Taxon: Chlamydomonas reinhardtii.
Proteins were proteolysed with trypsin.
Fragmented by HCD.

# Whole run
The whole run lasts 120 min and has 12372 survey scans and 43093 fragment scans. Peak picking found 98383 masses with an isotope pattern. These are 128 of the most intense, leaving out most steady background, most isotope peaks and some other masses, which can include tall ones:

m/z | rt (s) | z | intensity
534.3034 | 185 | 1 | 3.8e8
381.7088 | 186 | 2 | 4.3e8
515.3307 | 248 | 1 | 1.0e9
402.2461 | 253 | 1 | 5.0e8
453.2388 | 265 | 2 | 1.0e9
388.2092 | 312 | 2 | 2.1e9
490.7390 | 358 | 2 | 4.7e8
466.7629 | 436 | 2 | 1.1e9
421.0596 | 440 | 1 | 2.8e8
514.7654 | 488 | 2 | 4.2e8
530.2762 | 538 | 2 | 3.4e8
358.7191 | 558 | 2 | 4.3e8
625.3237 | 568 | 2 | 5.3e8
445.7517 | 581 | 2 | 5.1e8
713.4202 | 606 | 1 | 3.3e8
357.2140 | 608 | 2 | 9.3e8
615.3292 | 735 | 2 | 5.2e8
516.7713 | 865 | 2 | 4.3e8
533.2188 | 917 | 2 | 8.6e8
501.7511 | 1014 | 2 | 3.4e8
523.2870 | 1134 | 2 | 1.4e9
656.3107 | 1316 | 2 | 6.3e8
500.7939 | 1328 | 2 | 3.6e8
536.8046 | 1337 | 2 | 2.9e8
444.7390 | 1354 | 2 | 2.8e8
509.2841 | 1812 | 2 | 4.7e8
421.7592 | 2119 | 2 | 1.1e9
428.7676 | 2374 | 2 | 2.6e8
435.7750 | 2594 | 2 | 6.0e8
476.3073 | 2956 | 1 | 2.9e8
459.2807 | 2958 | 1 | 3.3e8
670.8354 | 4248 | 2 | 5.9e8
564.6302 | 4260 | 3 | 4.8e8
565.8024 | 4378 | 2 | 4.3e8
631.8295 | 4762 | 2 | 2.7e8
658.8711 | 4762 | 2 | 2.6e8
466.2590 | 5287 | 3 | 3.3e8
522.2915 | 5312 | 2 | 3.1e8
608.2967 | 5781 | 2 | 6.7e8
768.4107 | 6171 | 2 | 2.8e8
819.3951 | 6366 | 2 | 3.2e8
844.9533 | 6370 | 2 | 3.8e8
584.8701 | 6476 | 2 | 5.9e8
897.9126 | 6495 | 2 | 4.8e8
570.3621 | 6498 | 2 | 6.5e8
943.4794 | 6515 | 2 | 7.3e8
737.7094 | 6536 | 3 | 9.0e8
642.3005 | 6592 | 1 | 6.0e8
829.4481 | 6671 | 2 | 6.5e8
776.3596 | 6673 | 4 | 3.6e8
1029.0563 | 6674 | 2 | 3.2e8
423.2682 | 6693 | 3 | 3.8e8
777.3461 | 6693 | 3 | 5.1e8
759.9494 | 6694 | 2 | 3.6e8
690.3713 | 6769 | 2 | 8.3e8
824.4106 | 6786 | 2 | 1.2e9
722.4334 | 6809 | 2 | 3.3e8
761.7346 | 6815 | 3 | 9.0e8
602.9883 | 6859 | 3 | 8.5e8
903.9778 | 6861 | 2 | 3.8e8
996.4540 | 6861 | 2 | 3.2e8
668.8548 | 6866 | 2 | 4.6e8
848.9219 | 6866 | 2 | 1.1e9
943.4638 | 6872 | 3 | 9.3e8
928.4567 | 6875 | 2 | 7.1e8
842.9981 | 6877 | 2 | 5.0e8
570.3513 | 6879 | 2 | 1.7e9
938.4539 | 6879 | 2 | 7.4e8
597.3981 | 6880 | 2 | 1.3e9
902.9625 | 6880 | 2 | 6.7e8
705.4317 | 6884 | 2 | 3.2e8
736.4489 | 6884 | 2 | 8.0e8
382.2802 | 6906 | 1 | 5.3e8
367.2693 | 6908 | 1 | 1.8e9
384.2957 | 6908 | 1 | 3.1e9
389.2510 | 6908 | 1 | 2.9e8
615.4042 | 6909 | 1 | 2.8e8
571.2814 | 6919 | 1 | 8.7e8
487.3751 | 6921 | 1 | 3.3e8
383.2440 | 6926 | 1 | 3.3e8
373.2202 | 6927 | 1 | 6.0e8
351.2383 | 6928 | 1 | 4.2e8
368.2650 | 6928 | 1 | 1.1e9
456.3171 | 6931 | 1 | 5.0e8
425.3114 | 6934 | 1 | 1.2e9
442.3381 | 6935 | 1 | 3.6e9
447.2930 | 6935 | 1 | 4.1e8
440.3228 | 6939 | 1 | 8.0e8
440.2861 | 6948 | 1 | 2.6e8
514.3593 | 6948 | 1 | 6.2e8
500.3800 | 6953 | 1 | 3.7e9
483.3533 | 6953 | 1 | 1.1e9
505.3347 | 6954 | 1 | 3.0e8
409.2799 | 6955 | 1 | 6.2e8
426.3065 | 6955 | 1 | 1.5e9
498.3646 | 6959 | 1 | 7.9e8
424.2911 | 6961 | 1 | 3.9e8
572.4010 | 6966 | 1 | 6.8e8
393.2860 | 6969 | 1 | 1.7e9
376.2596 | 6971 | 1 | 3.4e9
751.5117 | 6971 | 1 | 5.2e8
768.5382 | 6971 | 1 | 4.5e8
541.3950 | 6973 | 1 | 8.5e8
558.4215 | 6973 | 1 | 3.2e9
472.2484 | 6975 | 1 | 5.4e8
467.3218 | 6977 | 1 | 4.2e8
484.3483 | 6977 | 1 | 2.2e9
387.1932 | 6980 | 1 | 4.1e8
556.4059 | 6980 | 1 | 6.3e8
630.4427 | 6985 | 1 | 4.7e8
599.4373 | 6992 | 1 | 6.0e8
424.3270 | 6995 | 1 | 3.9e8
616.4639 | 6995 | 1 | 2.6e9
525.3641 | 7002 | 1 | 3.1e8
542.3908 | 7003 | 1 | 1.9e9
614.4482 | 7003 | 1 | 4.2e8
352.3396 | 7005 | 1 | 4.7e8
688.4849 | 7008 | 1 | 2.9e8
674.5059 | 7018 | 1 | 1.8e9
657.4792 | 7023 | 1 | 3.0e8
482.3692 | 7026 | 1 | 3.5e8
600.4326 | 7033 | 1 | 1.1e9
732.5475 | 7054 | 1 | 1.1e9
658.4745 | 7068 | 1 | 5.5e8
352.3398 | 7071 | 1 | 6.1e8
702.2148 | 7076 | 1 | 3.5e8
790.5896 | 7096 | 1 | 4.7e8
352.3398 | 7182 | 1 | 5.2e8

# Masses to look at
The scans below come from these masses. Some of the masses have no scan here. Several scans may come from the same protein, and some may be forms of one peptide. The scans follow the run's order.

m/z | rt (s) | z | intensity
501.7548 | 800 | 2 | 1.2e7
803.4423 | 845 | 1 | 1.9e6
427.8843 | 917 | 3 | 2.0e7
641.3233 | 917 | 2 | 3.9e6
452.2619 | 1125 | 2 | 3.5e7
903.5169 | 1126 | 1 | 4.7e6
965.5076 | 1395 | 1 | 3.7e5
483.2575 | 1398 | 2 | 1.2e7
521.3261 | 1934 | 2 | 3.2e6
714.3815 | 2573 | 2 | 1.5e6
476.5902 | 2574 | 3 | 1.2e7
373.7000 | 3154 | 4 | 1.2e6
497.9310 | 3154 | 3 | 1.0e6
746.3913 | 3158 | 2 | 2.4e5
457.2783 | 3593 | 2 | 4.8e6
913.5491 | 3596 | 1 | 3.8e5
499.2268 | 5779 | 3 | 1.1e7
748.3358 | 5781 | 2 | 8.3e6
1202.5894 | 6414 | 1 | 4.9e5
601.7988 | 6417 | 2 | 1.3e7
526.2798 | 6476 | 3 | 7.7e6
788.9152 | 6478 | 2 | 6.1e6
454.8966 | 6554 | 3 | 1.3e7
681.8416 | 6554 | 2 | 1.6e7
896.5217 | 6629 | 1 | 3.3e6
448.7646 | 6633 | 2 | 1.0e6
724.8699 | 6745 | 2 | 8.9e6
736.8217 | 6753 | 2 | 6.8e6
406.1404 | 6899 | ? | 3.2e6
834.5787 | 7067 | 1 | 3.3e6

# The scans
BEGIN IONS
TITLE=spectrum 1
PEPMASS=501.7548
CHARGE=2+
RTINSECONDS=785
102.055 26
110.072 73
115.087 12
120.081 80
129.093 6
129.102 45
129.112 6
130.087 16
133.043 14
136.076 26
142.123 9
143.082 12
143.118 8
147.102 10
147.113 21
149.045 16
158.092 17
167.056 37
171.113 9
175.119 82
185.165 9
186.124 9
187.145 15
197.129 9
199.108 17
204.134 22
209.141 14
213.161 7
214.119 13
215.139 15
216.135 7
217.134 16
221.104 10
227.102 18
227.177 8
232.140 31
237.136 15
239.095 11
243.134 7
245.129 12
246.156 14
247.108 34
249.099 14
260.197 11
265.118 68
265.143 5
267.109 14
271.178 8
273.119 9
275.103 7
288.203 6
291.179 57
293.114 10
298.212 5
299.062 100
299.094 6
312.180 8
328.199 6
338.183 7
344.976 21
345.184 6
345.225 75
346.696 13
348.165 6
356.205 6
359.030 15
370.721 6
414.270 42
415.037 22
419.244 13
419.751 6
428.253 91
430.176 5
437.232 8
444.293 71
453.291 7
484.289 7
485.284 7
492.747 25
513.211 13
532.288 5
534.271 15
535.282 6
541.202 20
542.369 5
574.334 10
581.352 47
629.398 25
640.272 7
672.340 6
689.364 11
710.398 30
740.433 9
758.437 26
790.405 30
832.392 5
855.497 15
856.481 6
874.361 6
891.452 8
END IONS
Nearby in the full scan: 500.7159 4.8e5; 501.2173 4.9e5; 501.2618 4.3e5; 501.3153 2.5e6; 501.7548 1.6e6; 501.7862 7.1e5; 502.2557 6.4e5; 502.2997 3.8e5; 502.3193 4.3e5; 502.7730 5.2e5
Ion assignments: a1 102.06; immonium H 110.07; immonium R 129.11; immonium Y 136.08; y1-NH3 158.09; y1 175.12; y2 232.14; a2 265.12; b2-H2O 275.10; y5^2 291.18; b2 293.11; y3-NH3 328.20; y3 345.23; y6-H2O^2 346.70; y7^2 437.23; y4 444.29; prec-H2O^2 492.75; b4-H2O 541.20; y5 581.35; b5-H2O 640.27; y6 710.40
Top hit: EYEHVLGR (prob. 99%)

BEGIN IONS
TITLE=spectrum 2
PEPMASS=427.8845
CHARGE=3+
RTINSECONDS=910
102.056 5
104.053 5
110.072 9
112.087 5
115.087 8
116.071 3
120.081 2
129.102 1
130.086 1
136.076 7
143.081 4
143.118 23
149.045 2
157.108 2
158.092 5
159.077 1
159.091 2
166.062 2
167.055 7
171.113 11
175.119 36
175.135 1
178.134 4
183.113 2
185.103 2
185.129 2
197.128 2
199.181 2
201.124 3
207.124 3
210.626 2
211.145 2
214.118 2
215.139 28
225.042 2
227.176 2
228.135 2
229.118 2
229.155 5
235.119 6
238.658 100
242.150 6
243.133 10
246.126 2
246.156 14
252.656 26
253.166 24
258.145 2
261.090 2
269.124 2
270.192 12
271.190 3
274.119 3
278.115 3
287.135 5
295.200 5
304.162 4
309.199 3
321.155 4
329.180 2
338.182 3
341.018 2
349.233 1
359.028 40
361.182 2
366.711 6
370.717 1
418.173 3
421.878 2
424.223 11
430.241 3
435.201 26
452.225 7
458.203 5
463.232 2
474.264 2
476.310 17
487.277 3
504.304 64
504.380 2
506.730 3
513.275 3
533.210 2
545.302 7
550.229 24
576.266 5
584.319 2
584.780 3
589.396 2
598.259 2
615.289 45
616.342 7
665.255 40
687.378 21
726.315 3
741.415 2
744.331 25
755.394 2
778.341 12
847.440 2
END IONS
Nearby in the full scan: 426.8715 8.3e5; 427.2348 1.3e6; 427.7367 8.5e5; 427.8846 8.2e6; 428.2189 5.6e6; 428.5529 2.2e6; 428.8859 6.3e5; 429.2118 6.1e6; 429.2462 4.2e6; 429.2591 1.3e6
Ion assignments: immonium E 102.06; immonium M 104.05; immonium H 110.07; immonium R-NH3 112.09; y1-H2O 157.11; y1-NH3 158.09; y1 175.12; b4^2 252.66; b2-NH3 253.17; b2 270.19; y2-NH3 287.14; y2 304.16; b5^2 309.20; b3-H2O 349.23; b6^2 366.71; y3-NH3 418.17; prec-H2O^3 421.88; b7^2 424.22; y3 435.20; y7^2 458.20; internal PHLD 463.23; a4 476.31; b4-NH3 487.28; b4 504.30; y8^2 506.73; y4 550.23; y9-NH3^2 576.27; y9^2 584.78; y5 665.26; y6 778.34; b7 847.44
Top hit: LRPHLDDMER (prob. 99%)

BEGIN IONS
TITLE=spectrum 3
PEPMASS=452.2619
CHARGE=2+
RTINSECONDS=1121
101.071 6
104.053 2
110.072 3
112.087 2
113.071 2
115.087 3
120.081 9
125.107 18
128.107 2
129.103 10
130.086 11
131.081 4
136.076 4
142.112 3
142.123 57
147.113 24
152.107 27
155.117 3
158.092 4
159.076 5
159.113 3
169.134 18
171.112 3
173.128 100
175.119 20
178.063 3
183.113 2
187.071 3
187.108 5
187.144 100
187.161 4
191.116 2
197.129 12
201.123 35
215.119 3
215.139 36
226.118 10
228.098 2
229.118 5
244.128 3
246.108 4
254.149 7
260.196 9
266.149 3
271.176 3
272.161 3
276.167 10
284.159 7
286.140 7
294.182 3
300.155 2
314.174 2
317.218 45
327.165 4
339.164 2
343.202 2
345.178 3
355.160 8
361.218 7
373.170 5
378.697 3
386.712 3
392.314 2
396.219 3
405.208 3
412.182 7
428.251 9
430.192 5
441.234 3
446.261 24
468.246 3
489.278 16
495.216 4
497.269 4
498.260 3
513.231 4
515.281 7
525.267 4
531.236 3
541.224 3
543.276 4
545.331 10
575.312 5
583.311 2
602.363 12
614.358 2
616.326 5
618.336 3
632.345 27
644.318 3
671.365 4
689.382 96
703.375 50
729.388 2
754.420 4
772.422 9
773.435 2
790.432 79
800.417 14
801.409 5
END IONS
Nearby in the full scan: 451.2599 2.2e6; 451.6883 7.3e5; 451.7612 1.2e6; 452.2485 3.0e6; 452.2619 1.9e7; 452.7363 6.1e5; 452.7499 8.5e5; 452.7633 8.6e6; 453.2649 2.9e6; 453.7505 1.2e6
Ion assignments: y1-H2O 129.10; y1-NH3 130.09; internal TG-CO 131.08; y1 147.11; internal TG 159.08; internal SV-CO 159.11; internal GI 171.11; internal EG 187.07; internal SV 187.11; a2 187.14; b2-H2O 197.13; internal VE-CO 201.12; y4-NH3^2 215.12; b2 215.14; internal GSV-H2O 226.12; internal TGS-H2O 228.10; internal VE 229.12; internal GSV 244.13; internal TGS 246.11; b3-H2O 254.15; y2 260.20; b3 272.16; internal VEG 286.14; internal EGI 300.16; y3 317.22; internal TGSV 345.18; internal GSVE 373.17; y8-H2O^2 386.71; y4-H2O 428.25; y4 446.26; y5 545.33; y7 689.38; y8-H2O 772.42; y8 790.43
Top hit: LTGSVEGIK (prob. 99%)

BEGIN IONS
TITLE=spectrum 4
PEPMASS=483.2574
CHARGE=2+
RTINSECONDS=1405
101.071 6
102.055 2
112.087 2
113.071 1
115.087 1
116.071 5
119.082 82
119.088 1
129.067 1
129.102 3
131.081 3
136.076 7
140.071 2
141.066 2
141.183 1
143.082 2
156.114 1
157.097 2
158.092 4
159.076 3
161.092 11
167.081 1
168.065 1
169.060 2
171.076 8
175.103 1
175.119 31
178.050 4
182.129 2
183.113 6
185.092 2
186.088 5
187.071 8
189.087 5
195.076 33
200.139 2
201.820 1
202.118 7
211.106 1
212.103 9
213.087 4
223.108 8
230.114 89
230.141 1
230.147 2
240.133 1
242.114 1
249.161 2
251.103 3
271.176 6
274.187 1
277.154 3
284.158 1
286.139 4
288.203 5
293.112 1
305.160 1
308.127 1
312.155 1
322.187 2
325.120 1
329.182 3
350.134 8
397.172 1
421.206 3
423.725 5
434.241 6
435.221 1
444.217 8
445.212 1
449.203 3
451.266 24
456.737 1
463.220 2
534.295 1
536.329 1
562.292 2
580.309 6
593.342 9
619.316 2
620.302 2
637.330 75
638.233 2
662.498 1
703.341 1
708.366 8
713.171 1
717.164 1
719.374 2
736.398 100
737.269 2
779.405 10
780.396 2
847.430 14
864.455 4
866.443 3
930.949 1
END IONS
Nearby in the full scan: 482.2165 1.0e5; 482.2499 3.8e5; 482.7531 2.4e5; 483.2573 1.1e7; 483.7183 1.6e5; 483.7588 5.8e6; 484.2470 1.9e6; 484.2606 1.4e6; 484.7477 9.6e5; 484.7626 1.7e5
Ion assignments: immonium Q 101.07; immonium E 102.06; immonium R-NH3 112.09; internal VG-CO 129.10; immonium Y 136.08; internal VG 157.10; y1-NH3 158.09; internal GE-CO 159.08; internal GE-H2O 169.06; y1 175.12; internal GE 187.07; a2 202.12; b2-H2O 212.10; b2-NH3 213.09; b2 230.11; internal YI-CO 249.16; y2-NH3 271.18; internal YI 277.15; internal VGE 286.14; y2 288.20; internal EY 293.11; b3-NH3 312.16; b3 329.18; internal GEY 350.13; y7-H2O^2 423.73; y3-NH3 434.24; internal VGEY 449.20; y3 451.27; internal GEYI 463.22; y4-H2O 562.29; y4 580.31; y5-H2O 619.32; y5-NH3 620.30; y5 637.33; y6-NH3 719.37; y6 736.40; y7-NH3 847.43; y7 864.46
Top hit: TQVGEYIR (prob. 99%)

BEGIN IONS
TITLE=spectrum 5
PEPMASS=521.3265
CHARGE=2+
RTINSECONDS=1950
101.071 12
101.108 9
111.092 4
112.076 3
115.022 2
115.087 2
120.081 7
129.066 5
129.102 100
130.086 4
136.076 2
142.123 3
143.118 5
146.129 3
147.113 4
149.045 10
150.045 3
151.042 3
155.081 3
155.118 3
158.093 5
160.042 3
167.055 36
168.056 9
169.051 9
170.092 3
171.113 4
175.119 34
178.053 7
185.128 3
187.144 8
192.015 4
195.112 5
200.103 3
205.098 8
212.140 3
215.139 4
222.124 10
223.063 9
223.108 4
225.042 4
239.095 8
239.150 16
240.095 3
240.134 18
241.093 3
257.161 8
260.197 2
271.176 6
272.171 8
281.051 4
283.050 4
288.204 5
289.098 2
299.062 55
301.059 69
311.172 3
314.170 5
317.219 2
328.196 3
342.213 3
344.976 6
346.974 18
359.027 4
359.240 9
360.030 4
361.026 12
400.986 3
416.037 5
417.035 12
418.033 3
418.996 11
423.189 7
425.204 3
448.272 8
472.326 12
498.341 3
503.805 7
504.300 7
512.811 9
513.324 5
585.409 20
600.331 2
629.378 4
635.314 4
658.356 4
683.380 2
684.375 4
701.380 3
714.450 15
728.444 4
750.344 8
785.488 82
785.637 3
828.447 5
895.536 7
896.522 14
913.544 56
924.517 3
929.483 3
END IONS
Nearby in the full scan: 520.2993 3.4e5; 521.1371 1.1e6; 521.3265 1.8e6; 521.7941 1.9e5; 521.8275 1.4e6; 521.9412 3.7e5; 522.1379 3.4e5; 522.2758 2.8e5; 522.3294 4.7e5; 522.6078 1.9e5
Ion assignments: immonium Q 101.07; a1 101.11; y1-NH3 158.09; y1 175.12; b2-H2O 239.15; b2-NH3 240.13; b2 257.16; y2-NH3 271.18; y2 288.20; b3-NH3 311.17; internal AEL 314.17; b3 328.20; y3 359.24; y8-H2O^2 448.27; y4 472.33; prec-NH3^2 512.81; y5 585.41; y6 714.45; y7 785.49; y8-H2O 895.54; y8-NH3 896.52; y8 913.54
Top hit: KQAELLAIR (prob. 99%)

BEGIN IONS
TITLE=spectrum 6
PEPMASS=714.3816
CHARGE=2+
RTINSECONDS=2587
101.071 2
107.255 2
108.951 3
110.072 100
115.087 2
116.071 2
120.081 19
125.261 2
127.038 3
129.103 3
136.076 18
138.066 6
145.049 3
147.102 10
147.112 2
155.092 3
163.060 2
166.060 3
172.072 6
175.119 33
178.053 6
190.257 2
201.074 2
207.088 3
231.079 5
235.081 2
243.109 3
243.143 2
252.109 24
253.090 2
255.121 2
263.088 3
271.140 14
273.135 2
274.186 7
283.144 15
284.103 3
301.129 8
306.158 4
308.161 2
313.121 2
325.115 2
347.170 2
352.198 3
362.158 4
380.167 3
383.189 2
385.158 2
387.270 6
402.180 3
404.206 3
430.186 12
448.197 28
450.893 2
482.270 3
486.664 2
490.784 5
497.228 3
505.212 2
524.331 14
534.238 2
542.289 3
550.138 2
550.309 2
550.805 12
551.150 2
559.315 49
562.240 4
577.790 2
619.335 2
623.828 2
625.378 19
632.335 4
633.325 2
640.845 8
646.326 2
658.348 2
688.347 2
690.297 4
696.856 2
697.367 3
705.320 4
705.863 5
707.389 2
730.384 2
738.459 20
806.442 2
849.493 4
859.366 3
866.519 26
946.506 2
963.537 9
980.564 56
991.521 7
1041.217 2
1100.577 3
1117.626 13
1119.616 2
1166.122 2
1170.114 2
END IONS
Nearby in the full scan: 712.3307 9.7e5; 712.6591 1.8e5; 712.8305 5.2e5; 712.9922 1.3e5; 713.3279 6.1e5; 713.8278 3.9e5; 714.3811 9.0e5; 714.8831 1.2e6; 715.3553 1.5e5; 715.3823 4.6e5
Ion assignments: immonium Q 101.07; immonium H 110.07; immonium F 120.08; immonium Y 136.08; y1 175.12; internal NQ 243.11; internal HN 252.11; internal YH-CO 273.14; y2 274.19; a2 283.14; internal YH 301.13; internal LTH 352.20; internal HNQ 380.17; y3 387.27; b3-H2O 430.19; b3 448.20; y8-NH3^2 482.27; y8^2 490.78; y4 524.33; y9-H2O^2 550.31; y9-NH3^2 550.81; y9^2 559.32; b4 562.24; b9^2 577.79; y5 625.38; y10-NH3^2 632.34; y10^2 640.85; b5 690.30; prec-NH3^2 705.86; y6 738.46; y7-NH3 849.49; y7 866.52; y8-NH3 963.54; y8 980.56; y9 1117.63
Top hit: FYHNQLTHLVR (prob. 99%)

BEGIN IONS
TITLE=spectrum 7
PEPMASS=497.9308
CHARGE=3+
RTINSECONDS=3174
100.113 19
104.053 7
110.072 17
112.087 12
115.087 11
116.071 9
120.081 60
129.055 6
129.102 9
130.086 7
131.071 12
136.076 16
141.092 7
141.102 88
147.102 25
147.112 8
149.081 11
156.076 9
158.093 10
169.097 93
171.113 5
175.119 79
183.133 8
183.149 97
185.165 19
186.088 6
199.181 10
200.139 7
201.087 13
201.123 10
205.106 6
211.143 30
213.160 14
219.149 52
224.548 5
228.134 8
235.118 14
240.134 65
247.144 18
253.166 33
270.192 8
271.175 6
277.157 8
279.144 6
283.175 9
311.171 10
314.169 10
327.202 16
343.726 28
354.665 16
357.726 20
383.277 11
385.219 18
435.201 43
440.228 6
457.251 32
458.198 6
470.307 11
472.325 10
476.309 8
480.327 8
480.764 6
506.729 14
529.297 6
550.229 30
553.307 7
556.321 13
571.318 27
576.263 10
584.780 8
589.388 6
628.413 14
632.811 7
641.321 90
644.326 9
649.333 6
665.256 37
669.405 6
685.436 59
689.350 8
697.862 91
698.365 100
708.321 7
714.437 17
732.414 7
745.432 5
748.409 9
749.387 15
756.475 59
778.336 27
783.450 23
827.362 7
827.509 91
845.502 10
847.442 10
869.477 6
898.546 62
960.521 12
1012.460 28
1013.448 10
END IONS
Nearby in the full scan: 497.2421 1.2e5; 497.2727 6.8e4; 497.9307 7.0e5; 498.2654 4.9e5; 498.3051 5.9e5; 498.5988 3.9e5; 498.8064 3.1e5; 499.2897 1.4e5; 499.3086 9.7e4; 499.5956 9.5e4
Relative to scan 2, this peptide measures about 210.14 Da heavier. Shared peaks include scan 2's y1, y3, y4, y5, y6, y7^2, y8^2 and y9^2. Shifted by that mass, divided by the ion's charge: that scan's b2 to 480.33 (b4 here), b4 to 714.44 (b6 here), b4^2 to 357.73 (b6^2 here), b7^2 to 529.30 (b9^2 here).
Ion assignments: immonium M 104.05; immonium H 110.07; immonium R-NH3 112.09; y1-NH3 158.09; y1 175.12; a2 183.15; b2 211.14; b6^2 357.73; internal LLR 383.28; y3 435.20; y7^2 458.20; b4 480.33; y8^2 506.73; b9^2 529.30; y4 550.23; y9-NH3^2 576.26; y9^2 584.78; y10-NH3^2 632.81; y10^2 641.32; y5 665.26; y11-NH3^2 689.35; y11^2 697.86; y11^2+i 698.37; b6 714.44; y6 778.34; b7 827.51; y8 1012.46
Top hit: PLLRPHLDDMER (prob. 99%)

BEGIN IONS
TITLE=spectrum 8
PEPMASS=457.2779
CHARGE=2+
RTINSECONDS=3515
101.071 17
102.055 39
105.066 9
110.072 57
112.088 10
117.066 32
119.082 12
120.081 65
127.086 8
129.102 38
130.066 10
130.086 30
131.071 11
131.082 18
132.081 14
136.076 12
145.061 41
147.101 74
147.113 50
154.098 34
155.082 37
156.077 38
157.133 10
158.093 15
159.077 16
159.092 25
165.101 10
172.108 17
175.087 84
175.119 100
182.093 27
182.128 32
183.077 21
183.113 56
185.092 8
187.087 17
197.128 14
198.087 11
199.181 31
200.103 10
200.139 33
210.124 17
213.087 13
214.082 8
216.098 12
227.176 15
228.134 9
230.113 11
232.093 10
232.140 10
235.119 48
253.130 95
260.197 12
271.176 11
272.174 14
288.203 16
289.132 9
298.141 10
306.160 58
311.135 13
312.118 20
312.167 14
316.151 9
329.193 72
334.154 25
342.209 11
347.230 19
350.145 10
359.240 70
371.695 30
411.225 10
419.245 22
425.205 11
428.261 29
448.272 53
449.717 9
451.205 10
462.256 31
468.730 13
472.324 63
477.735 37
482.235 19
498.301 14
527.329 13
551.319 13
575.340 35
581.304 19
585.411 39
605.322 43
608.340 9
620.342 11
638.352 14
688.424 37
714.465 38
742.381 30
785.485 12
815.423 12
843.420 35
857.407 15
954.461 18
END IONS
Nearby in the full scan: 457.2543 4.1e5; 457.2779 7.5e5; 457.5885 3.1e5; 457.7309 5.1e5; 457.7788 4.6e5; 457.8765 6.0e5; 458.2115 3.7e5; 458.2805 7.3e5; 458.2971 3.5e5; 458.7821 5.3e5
Compared with scan 5, the neutral mass is about 128.10 Da lighter. Shared peaks include that scan's y1, y2, y3, y4, y5 and y7. Moved by the same mass: that scan's b3 to 200.10 (b2 here).
Ion assignments: a1 101.07; immonium E 102.06; immonium R-NH3 112.09; y1-NH3 158.09; a2 172.11; y1 175.12; b2-H2O 182.09; b2-NH3 183.08; b2 200.10; y2-NH3 271.18; y2 288.20; b3-H2O 311.14; b3-NH3 312.12; y3 359.24; b4-NH3 425.21; prec-H2O^2 448.27; y4 472.32; y5 585.41; b6-H2O 608.34; y7 785.49
Top hit: QAELLAIR (prob. 99%)
Probable second peptide in the scan: SGSADPDHWIMR (3+, m/z 457.88): b2 145.06; b3 232.09; y2 306.16; y3 419.25; y4 605.32; y5 742.38; y6 857.41; y7 954.46

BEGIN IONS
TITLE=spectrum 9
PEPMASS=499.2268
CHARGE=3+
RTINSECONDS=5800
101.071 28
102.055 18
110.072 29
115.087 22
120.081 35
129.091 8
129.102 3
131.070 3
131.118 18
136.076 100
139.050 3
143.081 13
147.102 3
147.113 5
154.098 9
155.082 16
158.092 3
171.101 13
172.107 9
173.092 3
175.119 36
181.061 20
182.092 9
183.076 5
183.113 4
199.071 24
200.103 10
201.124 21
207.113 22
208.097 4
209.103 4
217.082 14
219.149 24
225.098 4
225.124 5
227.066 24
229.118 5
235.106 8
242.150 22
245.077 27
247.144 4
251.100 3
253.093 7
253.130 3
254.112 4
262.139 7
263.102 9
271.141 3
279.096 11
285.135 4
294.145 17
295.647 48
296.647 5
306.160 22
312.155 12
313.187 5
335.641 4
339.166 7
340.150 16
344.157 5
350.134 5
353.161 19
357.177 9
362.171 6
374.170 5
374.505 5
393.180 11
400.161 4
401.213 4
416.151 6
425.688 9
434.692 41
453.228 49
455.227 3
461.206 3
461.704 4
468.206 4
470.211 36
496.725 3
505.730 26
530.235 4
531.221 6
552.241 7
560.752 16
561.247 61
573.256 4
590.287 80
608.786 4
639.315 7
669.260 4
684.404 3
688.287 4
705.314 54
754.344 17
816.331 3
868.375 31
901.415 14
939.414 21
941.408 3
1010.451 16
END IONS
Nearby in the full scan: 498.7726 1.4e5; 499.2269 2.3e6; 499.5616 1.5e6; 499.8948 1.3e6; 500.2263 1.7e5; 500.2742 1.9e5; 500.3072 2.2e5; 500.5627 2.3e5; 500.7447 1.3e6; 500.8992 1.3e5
Ion assignments: immonium Q 101.07; a1 102.06; immonium H 110.07; internal AA-CO 115.09; immonium F 120.08; immonium Y 136.08; internal AA 143.08; y1-NH3 158.09; internal QA-CO 172.11; y1 175.12; internal QA 200.10; internal DL-CO 201.12; internal AY-CO 207.11; a2 217.08; internal DH-CO 225.10; b2-H2O 227.07; internal DL 229.12; internal AY 235.11; internal LQ 242.15; b2 245.08; internal YD-CO 251.10; internal DH 253.09; internal QAA 271.14; internal YD 279.10; internal HF 285.14; y4^2 295.65; y2 306.16; internal LQA 313.19; b3-H2O 340.15; y5-H2O^2 344.16; internal AYD 350.13; y5^2 353.16; internal DLQ 357.18; internal DHF 400.16; y6-H2O^2 425.69; y6^2 434.69; y3 453.23; y7-H2O^2 461.21; y7-H2O^2+i 461.70; b4-H2O 468.21; y7^2 470.21; y8-H2O^2 496.73; y8^2 505.73; y9-H2O^2 560.75; y9-NH3^2 561.25; y4-NH3 573.26; y4 590.29; y5-NH3 688.29; y5 705.31; y6 868.38; y7 939.41; y8 1010.45
Top hit: EDLQAAYDHFMR (prob. 99%)

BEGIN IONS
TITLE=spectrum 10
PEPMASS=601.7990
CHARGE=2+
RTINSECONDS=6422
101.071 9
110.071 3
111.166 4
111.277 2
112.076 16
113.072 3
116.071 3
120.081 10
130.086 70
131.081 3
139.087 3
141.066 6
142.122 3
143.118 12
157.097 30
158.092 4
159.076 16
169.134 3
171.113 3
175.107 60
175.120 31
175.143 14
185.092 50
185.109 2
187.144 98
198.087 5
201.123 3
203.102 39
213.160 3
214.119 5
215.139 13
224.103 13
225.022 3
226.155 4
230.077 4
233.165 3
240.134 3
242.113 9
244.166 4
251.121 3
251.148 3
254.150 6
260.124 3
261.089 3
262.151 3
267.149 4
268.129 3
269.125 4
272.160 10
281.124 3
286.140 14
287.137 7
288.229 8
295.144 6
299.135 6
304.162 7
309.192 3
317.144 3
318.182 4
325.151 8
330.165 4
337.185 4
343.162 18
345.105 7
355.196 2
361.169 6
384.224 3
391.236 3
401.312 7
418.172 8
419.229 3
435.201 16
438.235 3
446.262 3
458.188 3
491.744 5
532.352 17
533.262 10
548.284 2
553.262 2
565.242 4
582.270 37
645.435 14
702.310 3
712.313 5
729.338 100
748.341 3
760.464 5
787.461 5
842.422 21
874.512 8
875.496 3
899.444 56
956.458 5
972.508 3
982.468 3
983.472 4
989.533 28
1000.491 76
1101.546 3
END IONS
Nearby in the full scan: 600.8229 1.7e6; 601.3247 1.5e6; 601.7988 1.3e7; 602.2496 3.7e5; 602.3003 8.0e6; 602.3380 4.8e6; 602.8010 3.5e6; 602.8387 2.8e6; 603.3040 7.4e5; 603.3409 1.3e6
Ion assignments: immonium F 120.08; internal TG-CO 131.08; internal TG-H2O 141.07; internal GI-CO 143.12; y1-NH3 158.09; internal TG 159.08; internal GI 171.11; a2 175.11; y1 175.12; b2-H2O 185.09; b2 203.10; internal TTG-H2O 242.11; internal TGI-H2O 254.15; internal TTG 260.12; internal ME 261.09; internal FF-CO 267.15; internal TGI 272.16; b3-H2O 286.14; y2-NH3 287.14; internal FF 295.14; y2 304.16; internal GIF 318.18; b4-H2O 343.16; b4 361.17; y3-NH3 418.17; internal TGIF 419.23; y3 435.20; y8-H2O^2 491.74; y4-NH3 565.24; y4 582.27; y5-NH3 712.31; y5 729.34; y6 842.42; y8-NH3 983.47; y8 1000.49; y9 1101.55
Top hit: TTTGIFFMER (prob. 99%)

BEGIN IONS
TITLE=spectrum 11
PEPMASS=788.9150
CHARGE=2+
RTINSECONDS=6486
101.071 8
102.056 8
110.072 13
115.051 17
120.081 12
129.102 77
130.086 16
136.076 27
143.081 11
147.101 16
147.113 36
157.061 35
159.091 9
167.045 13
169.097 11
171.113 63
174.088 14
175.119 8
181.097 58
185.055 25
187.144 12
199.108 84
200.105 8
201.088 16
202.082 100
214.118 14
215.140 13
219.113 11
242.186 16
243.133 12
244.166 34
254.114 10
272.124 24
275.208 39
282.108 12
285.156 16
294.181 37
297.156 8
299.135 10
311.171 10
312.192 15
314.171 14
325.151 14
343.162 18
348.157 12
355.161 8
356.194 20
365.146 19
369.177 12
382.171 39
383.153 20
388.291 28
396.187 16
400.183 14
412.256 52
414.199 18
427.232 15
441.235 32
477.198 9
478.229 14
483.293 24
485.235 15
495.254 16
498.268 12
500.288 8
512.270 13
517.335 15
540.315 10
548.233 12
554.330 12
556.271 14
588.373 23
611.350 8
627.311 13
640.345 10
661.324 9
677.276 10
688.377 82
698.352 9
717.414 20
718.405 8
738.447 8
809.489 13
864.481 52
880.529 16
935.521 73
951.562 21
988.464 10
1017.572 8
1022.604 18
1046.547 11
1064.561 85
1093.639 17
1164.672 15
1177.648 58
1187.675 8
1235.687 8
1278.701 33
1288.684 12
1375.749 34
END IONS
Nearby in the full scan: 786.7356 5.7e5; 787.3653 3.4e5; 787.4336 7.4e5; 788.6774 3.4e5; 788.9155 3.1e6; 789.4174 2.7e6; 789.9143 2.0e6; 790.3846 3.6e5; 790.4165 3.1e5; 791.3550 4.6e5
Ion assignments: immonium E 102.06; immonium F 120.08; y1-H2O 129.10; y1-NH3 130.09; y1 147.11; a2 174.09; b2-NH3 185.06; b2 202.08; y2 275.21; b3-NH3 282.11; internal PTL-H2O 294.18; b3 299.14; internal PTL 312.19; internal LEA 314.17; internal EAF 348.16; b4-H2O 382.17; b4-NH3 383.15; y3 388.29; b4 400.18; internal PTLE 441.24; internal EAFE 477.20; b5-H2O 495.25; internal PTLEA 512.27; y4 517.34; y5 588.37; y12^2 688.38; y6 717.41; y7 864.48; y8 935.52; y9-H2O 1046.55; y9 1064.56; y10 1177.65; y11 1278.70; y12 1375.75
Top hit: SNPTLEAFEAELKK (prob. 99%)

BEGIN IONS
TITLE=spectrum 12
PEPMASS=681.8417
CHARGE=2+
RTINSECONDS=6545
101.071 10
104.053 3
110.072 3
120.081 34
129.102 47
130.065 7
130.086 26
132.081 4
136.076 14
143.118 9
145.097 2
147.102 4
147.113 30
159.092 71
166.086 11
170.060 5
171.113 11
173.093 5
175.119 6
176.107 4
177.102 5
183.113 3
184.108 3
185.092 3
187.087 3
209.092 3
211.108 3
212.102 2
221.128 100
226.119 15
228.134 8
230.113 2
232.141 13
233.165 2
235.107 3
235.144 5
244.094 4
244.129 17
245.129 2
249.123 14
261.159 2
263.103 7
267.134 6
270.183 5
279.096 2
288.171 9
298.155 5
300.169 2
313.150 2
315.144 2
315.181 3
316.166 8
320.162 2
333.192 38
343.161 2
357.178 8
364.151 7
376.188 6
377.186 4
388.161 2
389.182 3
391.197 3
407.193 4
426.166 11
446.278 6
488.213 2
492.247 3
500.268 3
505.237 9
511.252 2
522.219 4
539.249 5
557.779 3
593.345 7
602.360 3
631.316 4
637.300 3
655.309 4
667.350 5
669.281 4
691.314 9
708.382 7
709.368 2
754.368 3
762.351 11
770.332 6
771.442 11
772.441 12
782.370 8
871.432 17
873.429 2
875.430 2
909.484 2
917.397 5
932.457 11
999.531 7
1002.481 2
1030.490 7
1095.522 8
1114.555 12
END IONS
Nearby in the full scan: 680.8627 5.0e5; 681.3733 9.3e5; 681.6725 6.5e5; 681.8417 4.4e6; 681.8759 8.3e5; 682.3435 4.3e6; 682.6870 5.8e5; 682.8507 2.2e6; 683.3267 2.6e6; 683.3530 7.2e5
Ion assignments: immonium F 120.08; y1-H2O 129.10; y1-NH3 130.09; immonium Y 136.08; y1 147.11; immonium W 159.09; a2 221.13; internal FL-CO 233.17; internal FD-CO 235.11; internal DK 244.13; b2 249.12; internal FL 261.16; internal FD 263.10; internal YD 279.10; internal LW 300.17; y2-H2O 315.18; y2-NH3 316.17; y2 333.19; b3 364.15; internal DFL 376.19; internal FDK 391.20; internal DKY 407.19; internal YDF 426.17; y3 446.28; b4 492.25; y7^2 500.27; internal DKYD 522.22; internal YDFL 539.25; y8^2 557.78; y4 593.35; y9^2 631.32; b5-H2O 637.30; b5 655.31; b6 770.33; y6 871.43; b7 917.40; y7 999.53; b8 1030.49; y8 1114.56
Top hit: TFDKYDFLWK (prob. 99%)

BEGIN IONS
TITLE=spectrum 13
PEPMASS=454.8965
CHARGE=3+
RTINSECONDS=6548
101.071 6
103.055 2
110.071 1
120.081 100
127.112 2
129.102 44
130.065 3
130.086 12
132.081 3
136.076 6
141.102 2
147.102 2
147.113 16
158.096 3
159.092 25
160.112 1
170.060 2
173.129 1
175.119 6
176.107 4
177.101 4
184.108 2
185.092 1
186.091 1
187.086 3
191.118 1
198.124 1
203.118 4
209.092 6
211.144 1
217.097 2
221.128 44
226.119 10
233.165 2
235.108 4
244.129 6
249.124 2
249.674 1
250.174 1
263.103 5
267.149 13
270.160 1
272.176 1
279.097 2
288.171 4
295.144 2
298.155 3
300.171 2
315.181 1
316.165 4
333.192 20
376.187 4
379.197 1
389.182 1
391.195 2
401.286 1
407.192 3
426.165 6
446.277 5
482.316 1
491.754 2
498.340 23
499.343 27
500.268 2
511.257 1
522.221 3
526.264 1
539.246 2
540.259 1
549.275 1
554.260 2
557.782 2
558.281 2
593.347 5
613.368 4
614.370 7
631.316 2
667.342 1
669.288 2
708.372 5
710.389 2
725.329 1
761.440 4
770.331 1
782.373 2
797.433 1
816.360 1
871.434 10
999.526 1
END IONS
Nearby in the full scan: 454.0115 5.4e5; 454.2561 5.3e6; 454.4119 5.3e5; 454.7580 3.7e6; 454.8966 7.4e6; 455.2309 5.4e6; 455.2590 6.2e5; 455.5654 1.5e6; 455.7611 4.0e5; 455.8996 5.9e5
The same neutral mass as scan 12, in a different charge state and at about the same time. Shared peaks include scan 12's y2, y3, y4, y6, y7, y7^2, y8^2 and y9^2.
Ion assignments: immonium F 120.08; y1-H2O 129.10; y1-NH3 130.09; immonium Y 136.08; y1 147.11; immonium W 159.09; a2 221.13; internal FD-CO 235.11; internal DK 244.13; b2 249.12; internal FD 263.10; internal LW-CO 272.18; internal YD 279.10; internal LW 300.17; y2-H2O 315.18; y2-NH3 316.17; y2 333.19; internal DFL 376.19; internal FDK 391.20; internal DKY 407.19; internal YDF 426.17; y3 446.28; y7-NH3^2 491.75; y7^2 500.27; internal DKYD 522.22; internal FDKY 554.26; y8^2 557.78; y8^2+i 558.28; y4 593.35; y9^2 631.32; y5 708.37; b6 770.33; y6 871.43; y7 999.53
Top hit: TFDKYDFLWK (prob. 99%)

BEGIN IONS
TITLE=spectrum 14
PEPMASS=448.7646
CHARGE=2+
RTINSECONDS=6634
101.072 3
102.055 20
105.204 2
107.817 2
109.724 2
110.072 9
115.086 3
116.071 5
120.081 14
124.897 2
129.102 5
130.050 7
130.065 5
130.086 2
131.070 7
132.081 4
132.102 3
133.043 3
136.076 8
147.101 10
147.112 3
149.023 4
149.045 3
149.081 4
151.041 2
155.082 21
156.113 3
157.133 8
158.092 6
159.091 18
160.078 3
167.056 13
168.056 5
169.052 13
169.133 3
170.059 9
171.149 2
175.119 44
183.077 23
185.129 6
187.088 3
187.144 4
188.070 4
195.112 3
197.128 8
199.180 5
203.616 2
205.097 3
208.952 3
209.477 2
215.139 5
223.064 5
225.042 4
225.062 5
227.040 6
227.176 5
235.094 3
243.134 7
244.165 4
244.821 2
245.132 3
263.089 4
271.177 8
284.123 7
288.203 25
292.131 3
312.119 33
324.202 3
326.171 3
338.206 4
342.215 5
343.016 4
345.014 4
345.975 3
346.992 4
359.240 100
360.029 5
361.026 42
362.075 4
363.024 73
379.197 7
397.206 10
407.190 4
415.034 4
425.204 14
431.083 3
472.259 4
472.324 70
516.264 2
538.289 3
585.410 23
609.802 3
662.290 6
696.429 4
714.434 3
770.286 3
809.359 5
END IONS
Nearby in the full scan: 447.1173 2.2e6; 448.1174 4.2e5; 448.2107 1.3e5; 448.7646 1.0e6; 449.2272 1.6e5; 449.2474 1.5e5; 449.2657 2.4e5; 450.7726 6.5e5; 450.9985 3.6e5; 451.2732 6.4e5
Compared with scan 8, this peptide measures about 17.03 Da lighter. Shared peaks include scan 8's y1, y2, y3, y4 and y5. Moved by the same mass: scan 8's b2 to 183.08.
Ion assignments: immonium Q 101.07; immonium E 102.06; a2 155.08; internal LA-CO 157.13; y1-NH3 158.09; y1 175.12; b2 183.08; internal LA 185.13; internal LL-CO 199.18; internal EL-CO 215.14; internal LL 227.18; internal EL 243.13; y2-NH3 271.18; a3 284.12; y2 288.20; b3 312.12; y3-NH3 342.22; y3 359.24; a4 397.21; b4-H2O 407.19; b4 425.20; y4 472.32; b5 538.29; y5 585.41
Top hit: (-17.03)-QAELLAIR (prob. 99%)

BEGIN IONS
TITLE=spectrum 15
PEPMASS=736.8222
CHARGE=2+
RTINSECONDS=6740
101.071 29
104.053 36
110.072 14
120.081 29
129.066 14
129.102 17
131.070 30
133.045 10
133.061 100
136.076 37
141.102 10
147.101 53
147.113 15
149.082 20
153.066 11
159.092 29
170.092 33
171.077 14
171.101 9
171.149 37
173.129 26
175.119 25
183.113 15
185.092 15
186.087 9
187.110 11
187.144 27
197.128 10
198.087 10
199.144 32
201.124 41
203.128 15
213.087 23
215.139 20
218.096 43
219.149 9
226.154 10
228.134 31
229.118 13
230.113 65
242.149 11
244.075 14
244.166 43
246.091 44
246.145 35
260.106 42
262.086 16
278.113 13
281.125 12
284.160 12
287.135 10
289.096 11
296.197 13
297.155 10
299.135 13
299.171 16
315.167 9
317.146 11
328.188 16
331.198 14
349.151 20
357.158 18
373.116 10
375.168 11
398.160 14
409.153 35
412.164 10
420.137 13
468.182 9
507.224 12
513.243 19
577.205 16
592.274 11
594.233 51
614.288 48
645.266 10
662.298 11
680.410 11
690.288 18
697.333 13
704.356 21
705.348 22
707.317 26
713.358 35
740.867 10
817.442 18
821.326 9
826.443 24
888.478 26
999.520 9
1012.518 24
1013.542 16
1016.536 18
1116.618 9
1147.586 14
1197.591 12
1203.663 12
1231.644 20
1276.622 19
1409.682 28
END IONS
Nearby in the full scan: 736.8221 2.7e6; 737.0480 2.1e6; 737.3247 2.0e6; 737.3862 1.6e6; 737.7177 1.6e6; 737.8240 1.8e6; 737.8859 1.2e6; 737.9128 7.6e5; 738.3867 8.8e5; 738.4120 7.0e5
Ion assignments: immonium Q 101.07; immonium M 104.05; y1 133.06; immonium Y 136.08; a2 218.10; y2-H2O 228.13; y2-NH3 229.12; b2 246.09; y2 246.15; internal NAI 299.17; internal YNA 349.15; internal C(+57.02)TL-H2O 357.16; internal C(+57.02)TL 375.17; b3 409.15; internal MQC(+57.02) 420.14; y4 507.22; b5-NH3 577.21; b5 594.23; b6-NH3 690.29; b6 707.32; b7-NH3 821.33
Top hit: NMYNAIMQC(+57.02)TLN (prob. 99%)

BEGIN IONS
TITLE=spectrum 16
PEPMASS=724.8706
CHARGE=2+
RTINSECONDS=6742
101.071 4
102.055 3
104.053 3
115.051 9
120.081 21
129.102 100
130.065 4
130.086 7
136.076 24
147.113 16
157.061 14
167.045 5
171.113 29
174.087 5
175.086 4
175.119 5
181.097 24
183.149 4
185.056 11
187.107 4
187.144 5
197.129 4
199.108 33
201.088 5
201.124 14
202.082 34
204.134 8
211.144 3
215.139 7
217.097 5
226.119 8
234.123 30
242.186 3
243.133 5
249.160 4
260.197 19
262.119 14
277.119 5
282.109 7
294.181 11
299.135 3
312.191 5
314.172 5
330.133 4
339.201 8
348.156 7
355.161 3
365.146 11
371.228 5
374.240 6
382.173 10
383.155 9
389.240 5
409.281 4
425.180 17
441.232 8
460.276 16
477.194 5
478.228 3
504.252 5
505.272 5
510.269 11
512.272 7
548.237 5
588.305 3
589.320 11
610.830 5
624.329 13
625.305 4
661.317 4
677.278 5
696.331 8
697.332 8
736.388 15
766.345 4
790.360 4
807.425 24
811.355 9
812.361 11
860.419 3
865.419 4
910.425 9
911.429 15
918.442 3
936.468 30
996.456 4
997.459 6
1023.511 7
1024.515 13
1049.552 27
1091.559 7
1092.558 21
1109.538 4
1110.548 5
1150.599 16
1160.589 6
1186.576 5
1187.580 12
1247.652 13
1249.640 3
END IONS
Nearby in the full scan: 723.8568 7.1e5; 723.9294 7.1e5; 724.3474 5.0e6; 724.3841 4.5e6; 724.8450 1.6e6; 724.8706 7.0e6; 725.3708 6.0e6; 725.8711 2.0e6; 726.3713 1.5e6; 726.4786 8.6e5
Relative to scan 11, this peptide measures about 128.09 Da lighter. Shared peaks include scan 11's b2, b3 and y1. Shifted by that mass: that scan's y3 to 260.20 (y2 here), y4 to 389.24 (y3 here), y5 to 460.28 (y4 here), y6 to 589.32 (y5 here), y7 to 736.39 (y6 here).
Ion assignments: immonium E 102.06; immonium F 120.08; y1-H2O 129.10; y1-NH3 130.09; y1 147.11; a2 174.09; b2-NH3 185.06; b2 202.08; y2-H2O 242.19; y2 260.20; b3-NH3 282.11; internal PTL-H2O 294.18; b3 299.14; internal PTL 312.19; internal LEA 314.17; internal EAF 348.16; y3-H2O 371.23; b4-H2O 382.17; b4-NH3 383.16; y3 389.24; internal PTLE 441.23; y4 460.28; internal PTLEA 512.27; y5 589.32; y11^2 624.33; y6 736.39; y7 807.43; b8 860.42; y8 936.47; y9 1049.55; y10 1150.60; y11 1247.65
Top hit: SNPTLEAFEAELK (prob. 99%)
Probable second peptide in the scan: NFYLVDADSFTR (2+, m/z 724.35): y1 175.12; b2 262.12; b3 425.18; y4 510.27; y6 696.33; y7 811.36; y8 910.43; y9 1023.51; y10 1186.58

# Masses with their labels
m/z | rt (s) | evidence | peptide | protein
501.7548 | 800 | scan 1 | EYEHVLGR | ODA2
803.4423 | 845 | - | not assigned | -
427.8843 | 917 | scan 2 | LRPHLDDMER | ODA2
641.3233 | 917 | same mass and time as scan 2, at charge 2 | LRPHLDDMER | ODA2
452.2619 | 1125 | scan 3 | LTGSVEGIK | ODA2
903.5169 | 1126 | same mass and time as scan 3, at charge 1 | LTGSVEGIK | ODA2
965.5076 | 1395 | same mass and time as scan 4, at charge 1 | TQVGEYIR | ODA2
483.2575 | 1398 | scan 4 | TQVGEYIR | ODA2
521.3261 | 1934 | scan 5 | KQAELLAIR | ODA2
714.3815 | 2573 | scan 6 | FYHNQLTHLVR | ODA2
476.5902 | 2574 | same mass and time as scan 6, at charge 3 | FYHNQLTHLVR | ODA2
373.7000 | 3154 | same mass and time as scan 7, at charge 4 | PLLRPHLDDMER | ODA2
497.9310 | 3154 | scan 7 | PLLRPHLDDMER | ODA2
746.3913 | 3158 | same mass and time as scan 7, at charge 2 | PLLRPHLDDMER | ODA2
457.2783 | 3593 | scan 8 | QAELLAIR | ODA2
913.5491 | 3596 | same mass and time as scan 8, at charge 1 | QAELLAIR | ODA2
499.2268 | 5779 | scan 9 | EDLQAAYDHFMR | ODA2
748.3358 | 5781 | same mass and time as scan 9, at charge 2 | EDLQAAYDHFMR | ODA2
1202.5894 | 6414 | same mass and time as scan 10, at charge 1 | TTTGIFFMER | ODA2
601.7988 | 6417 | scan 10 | TTTGIFFMER | ODA2
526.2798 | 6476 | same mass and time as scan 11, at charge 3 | SNPTLEAFEAELKK | ODA2
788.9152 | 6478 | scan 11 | SNPTLEAFEAELKK | ODA2
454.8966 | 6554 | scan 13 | TFDKYDFLWK | ODA2
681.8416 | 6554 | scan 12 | TFDKYDFLWK | ODA2
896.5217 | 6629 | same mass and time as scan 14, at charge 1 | (-17.03)-QAELLAIR | ODA2
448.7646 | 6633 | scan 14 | (-17.03)-QAELLAIR | ODA2
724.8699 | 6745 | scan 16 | SNPTLEAFEAELK | ODA2
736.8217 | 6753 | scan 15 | NMYNAIMQC(+57.02)TLN | ODA2
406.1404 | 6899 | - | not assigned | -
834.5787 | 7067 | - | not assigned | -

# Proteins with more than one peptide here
- Scans 1, 2, 3, 4, 5, 6, 7, 8, 9, 10, 11, 12, 13, 14, 15 and 16: 14 peptides of Dynein gamma chain, flagellar outer arm (ODA2, Q39575). These scans cover residues 697-715, 721-732, 812-820, 862-873, 886-895 and 964-1016 of its 4485 residues.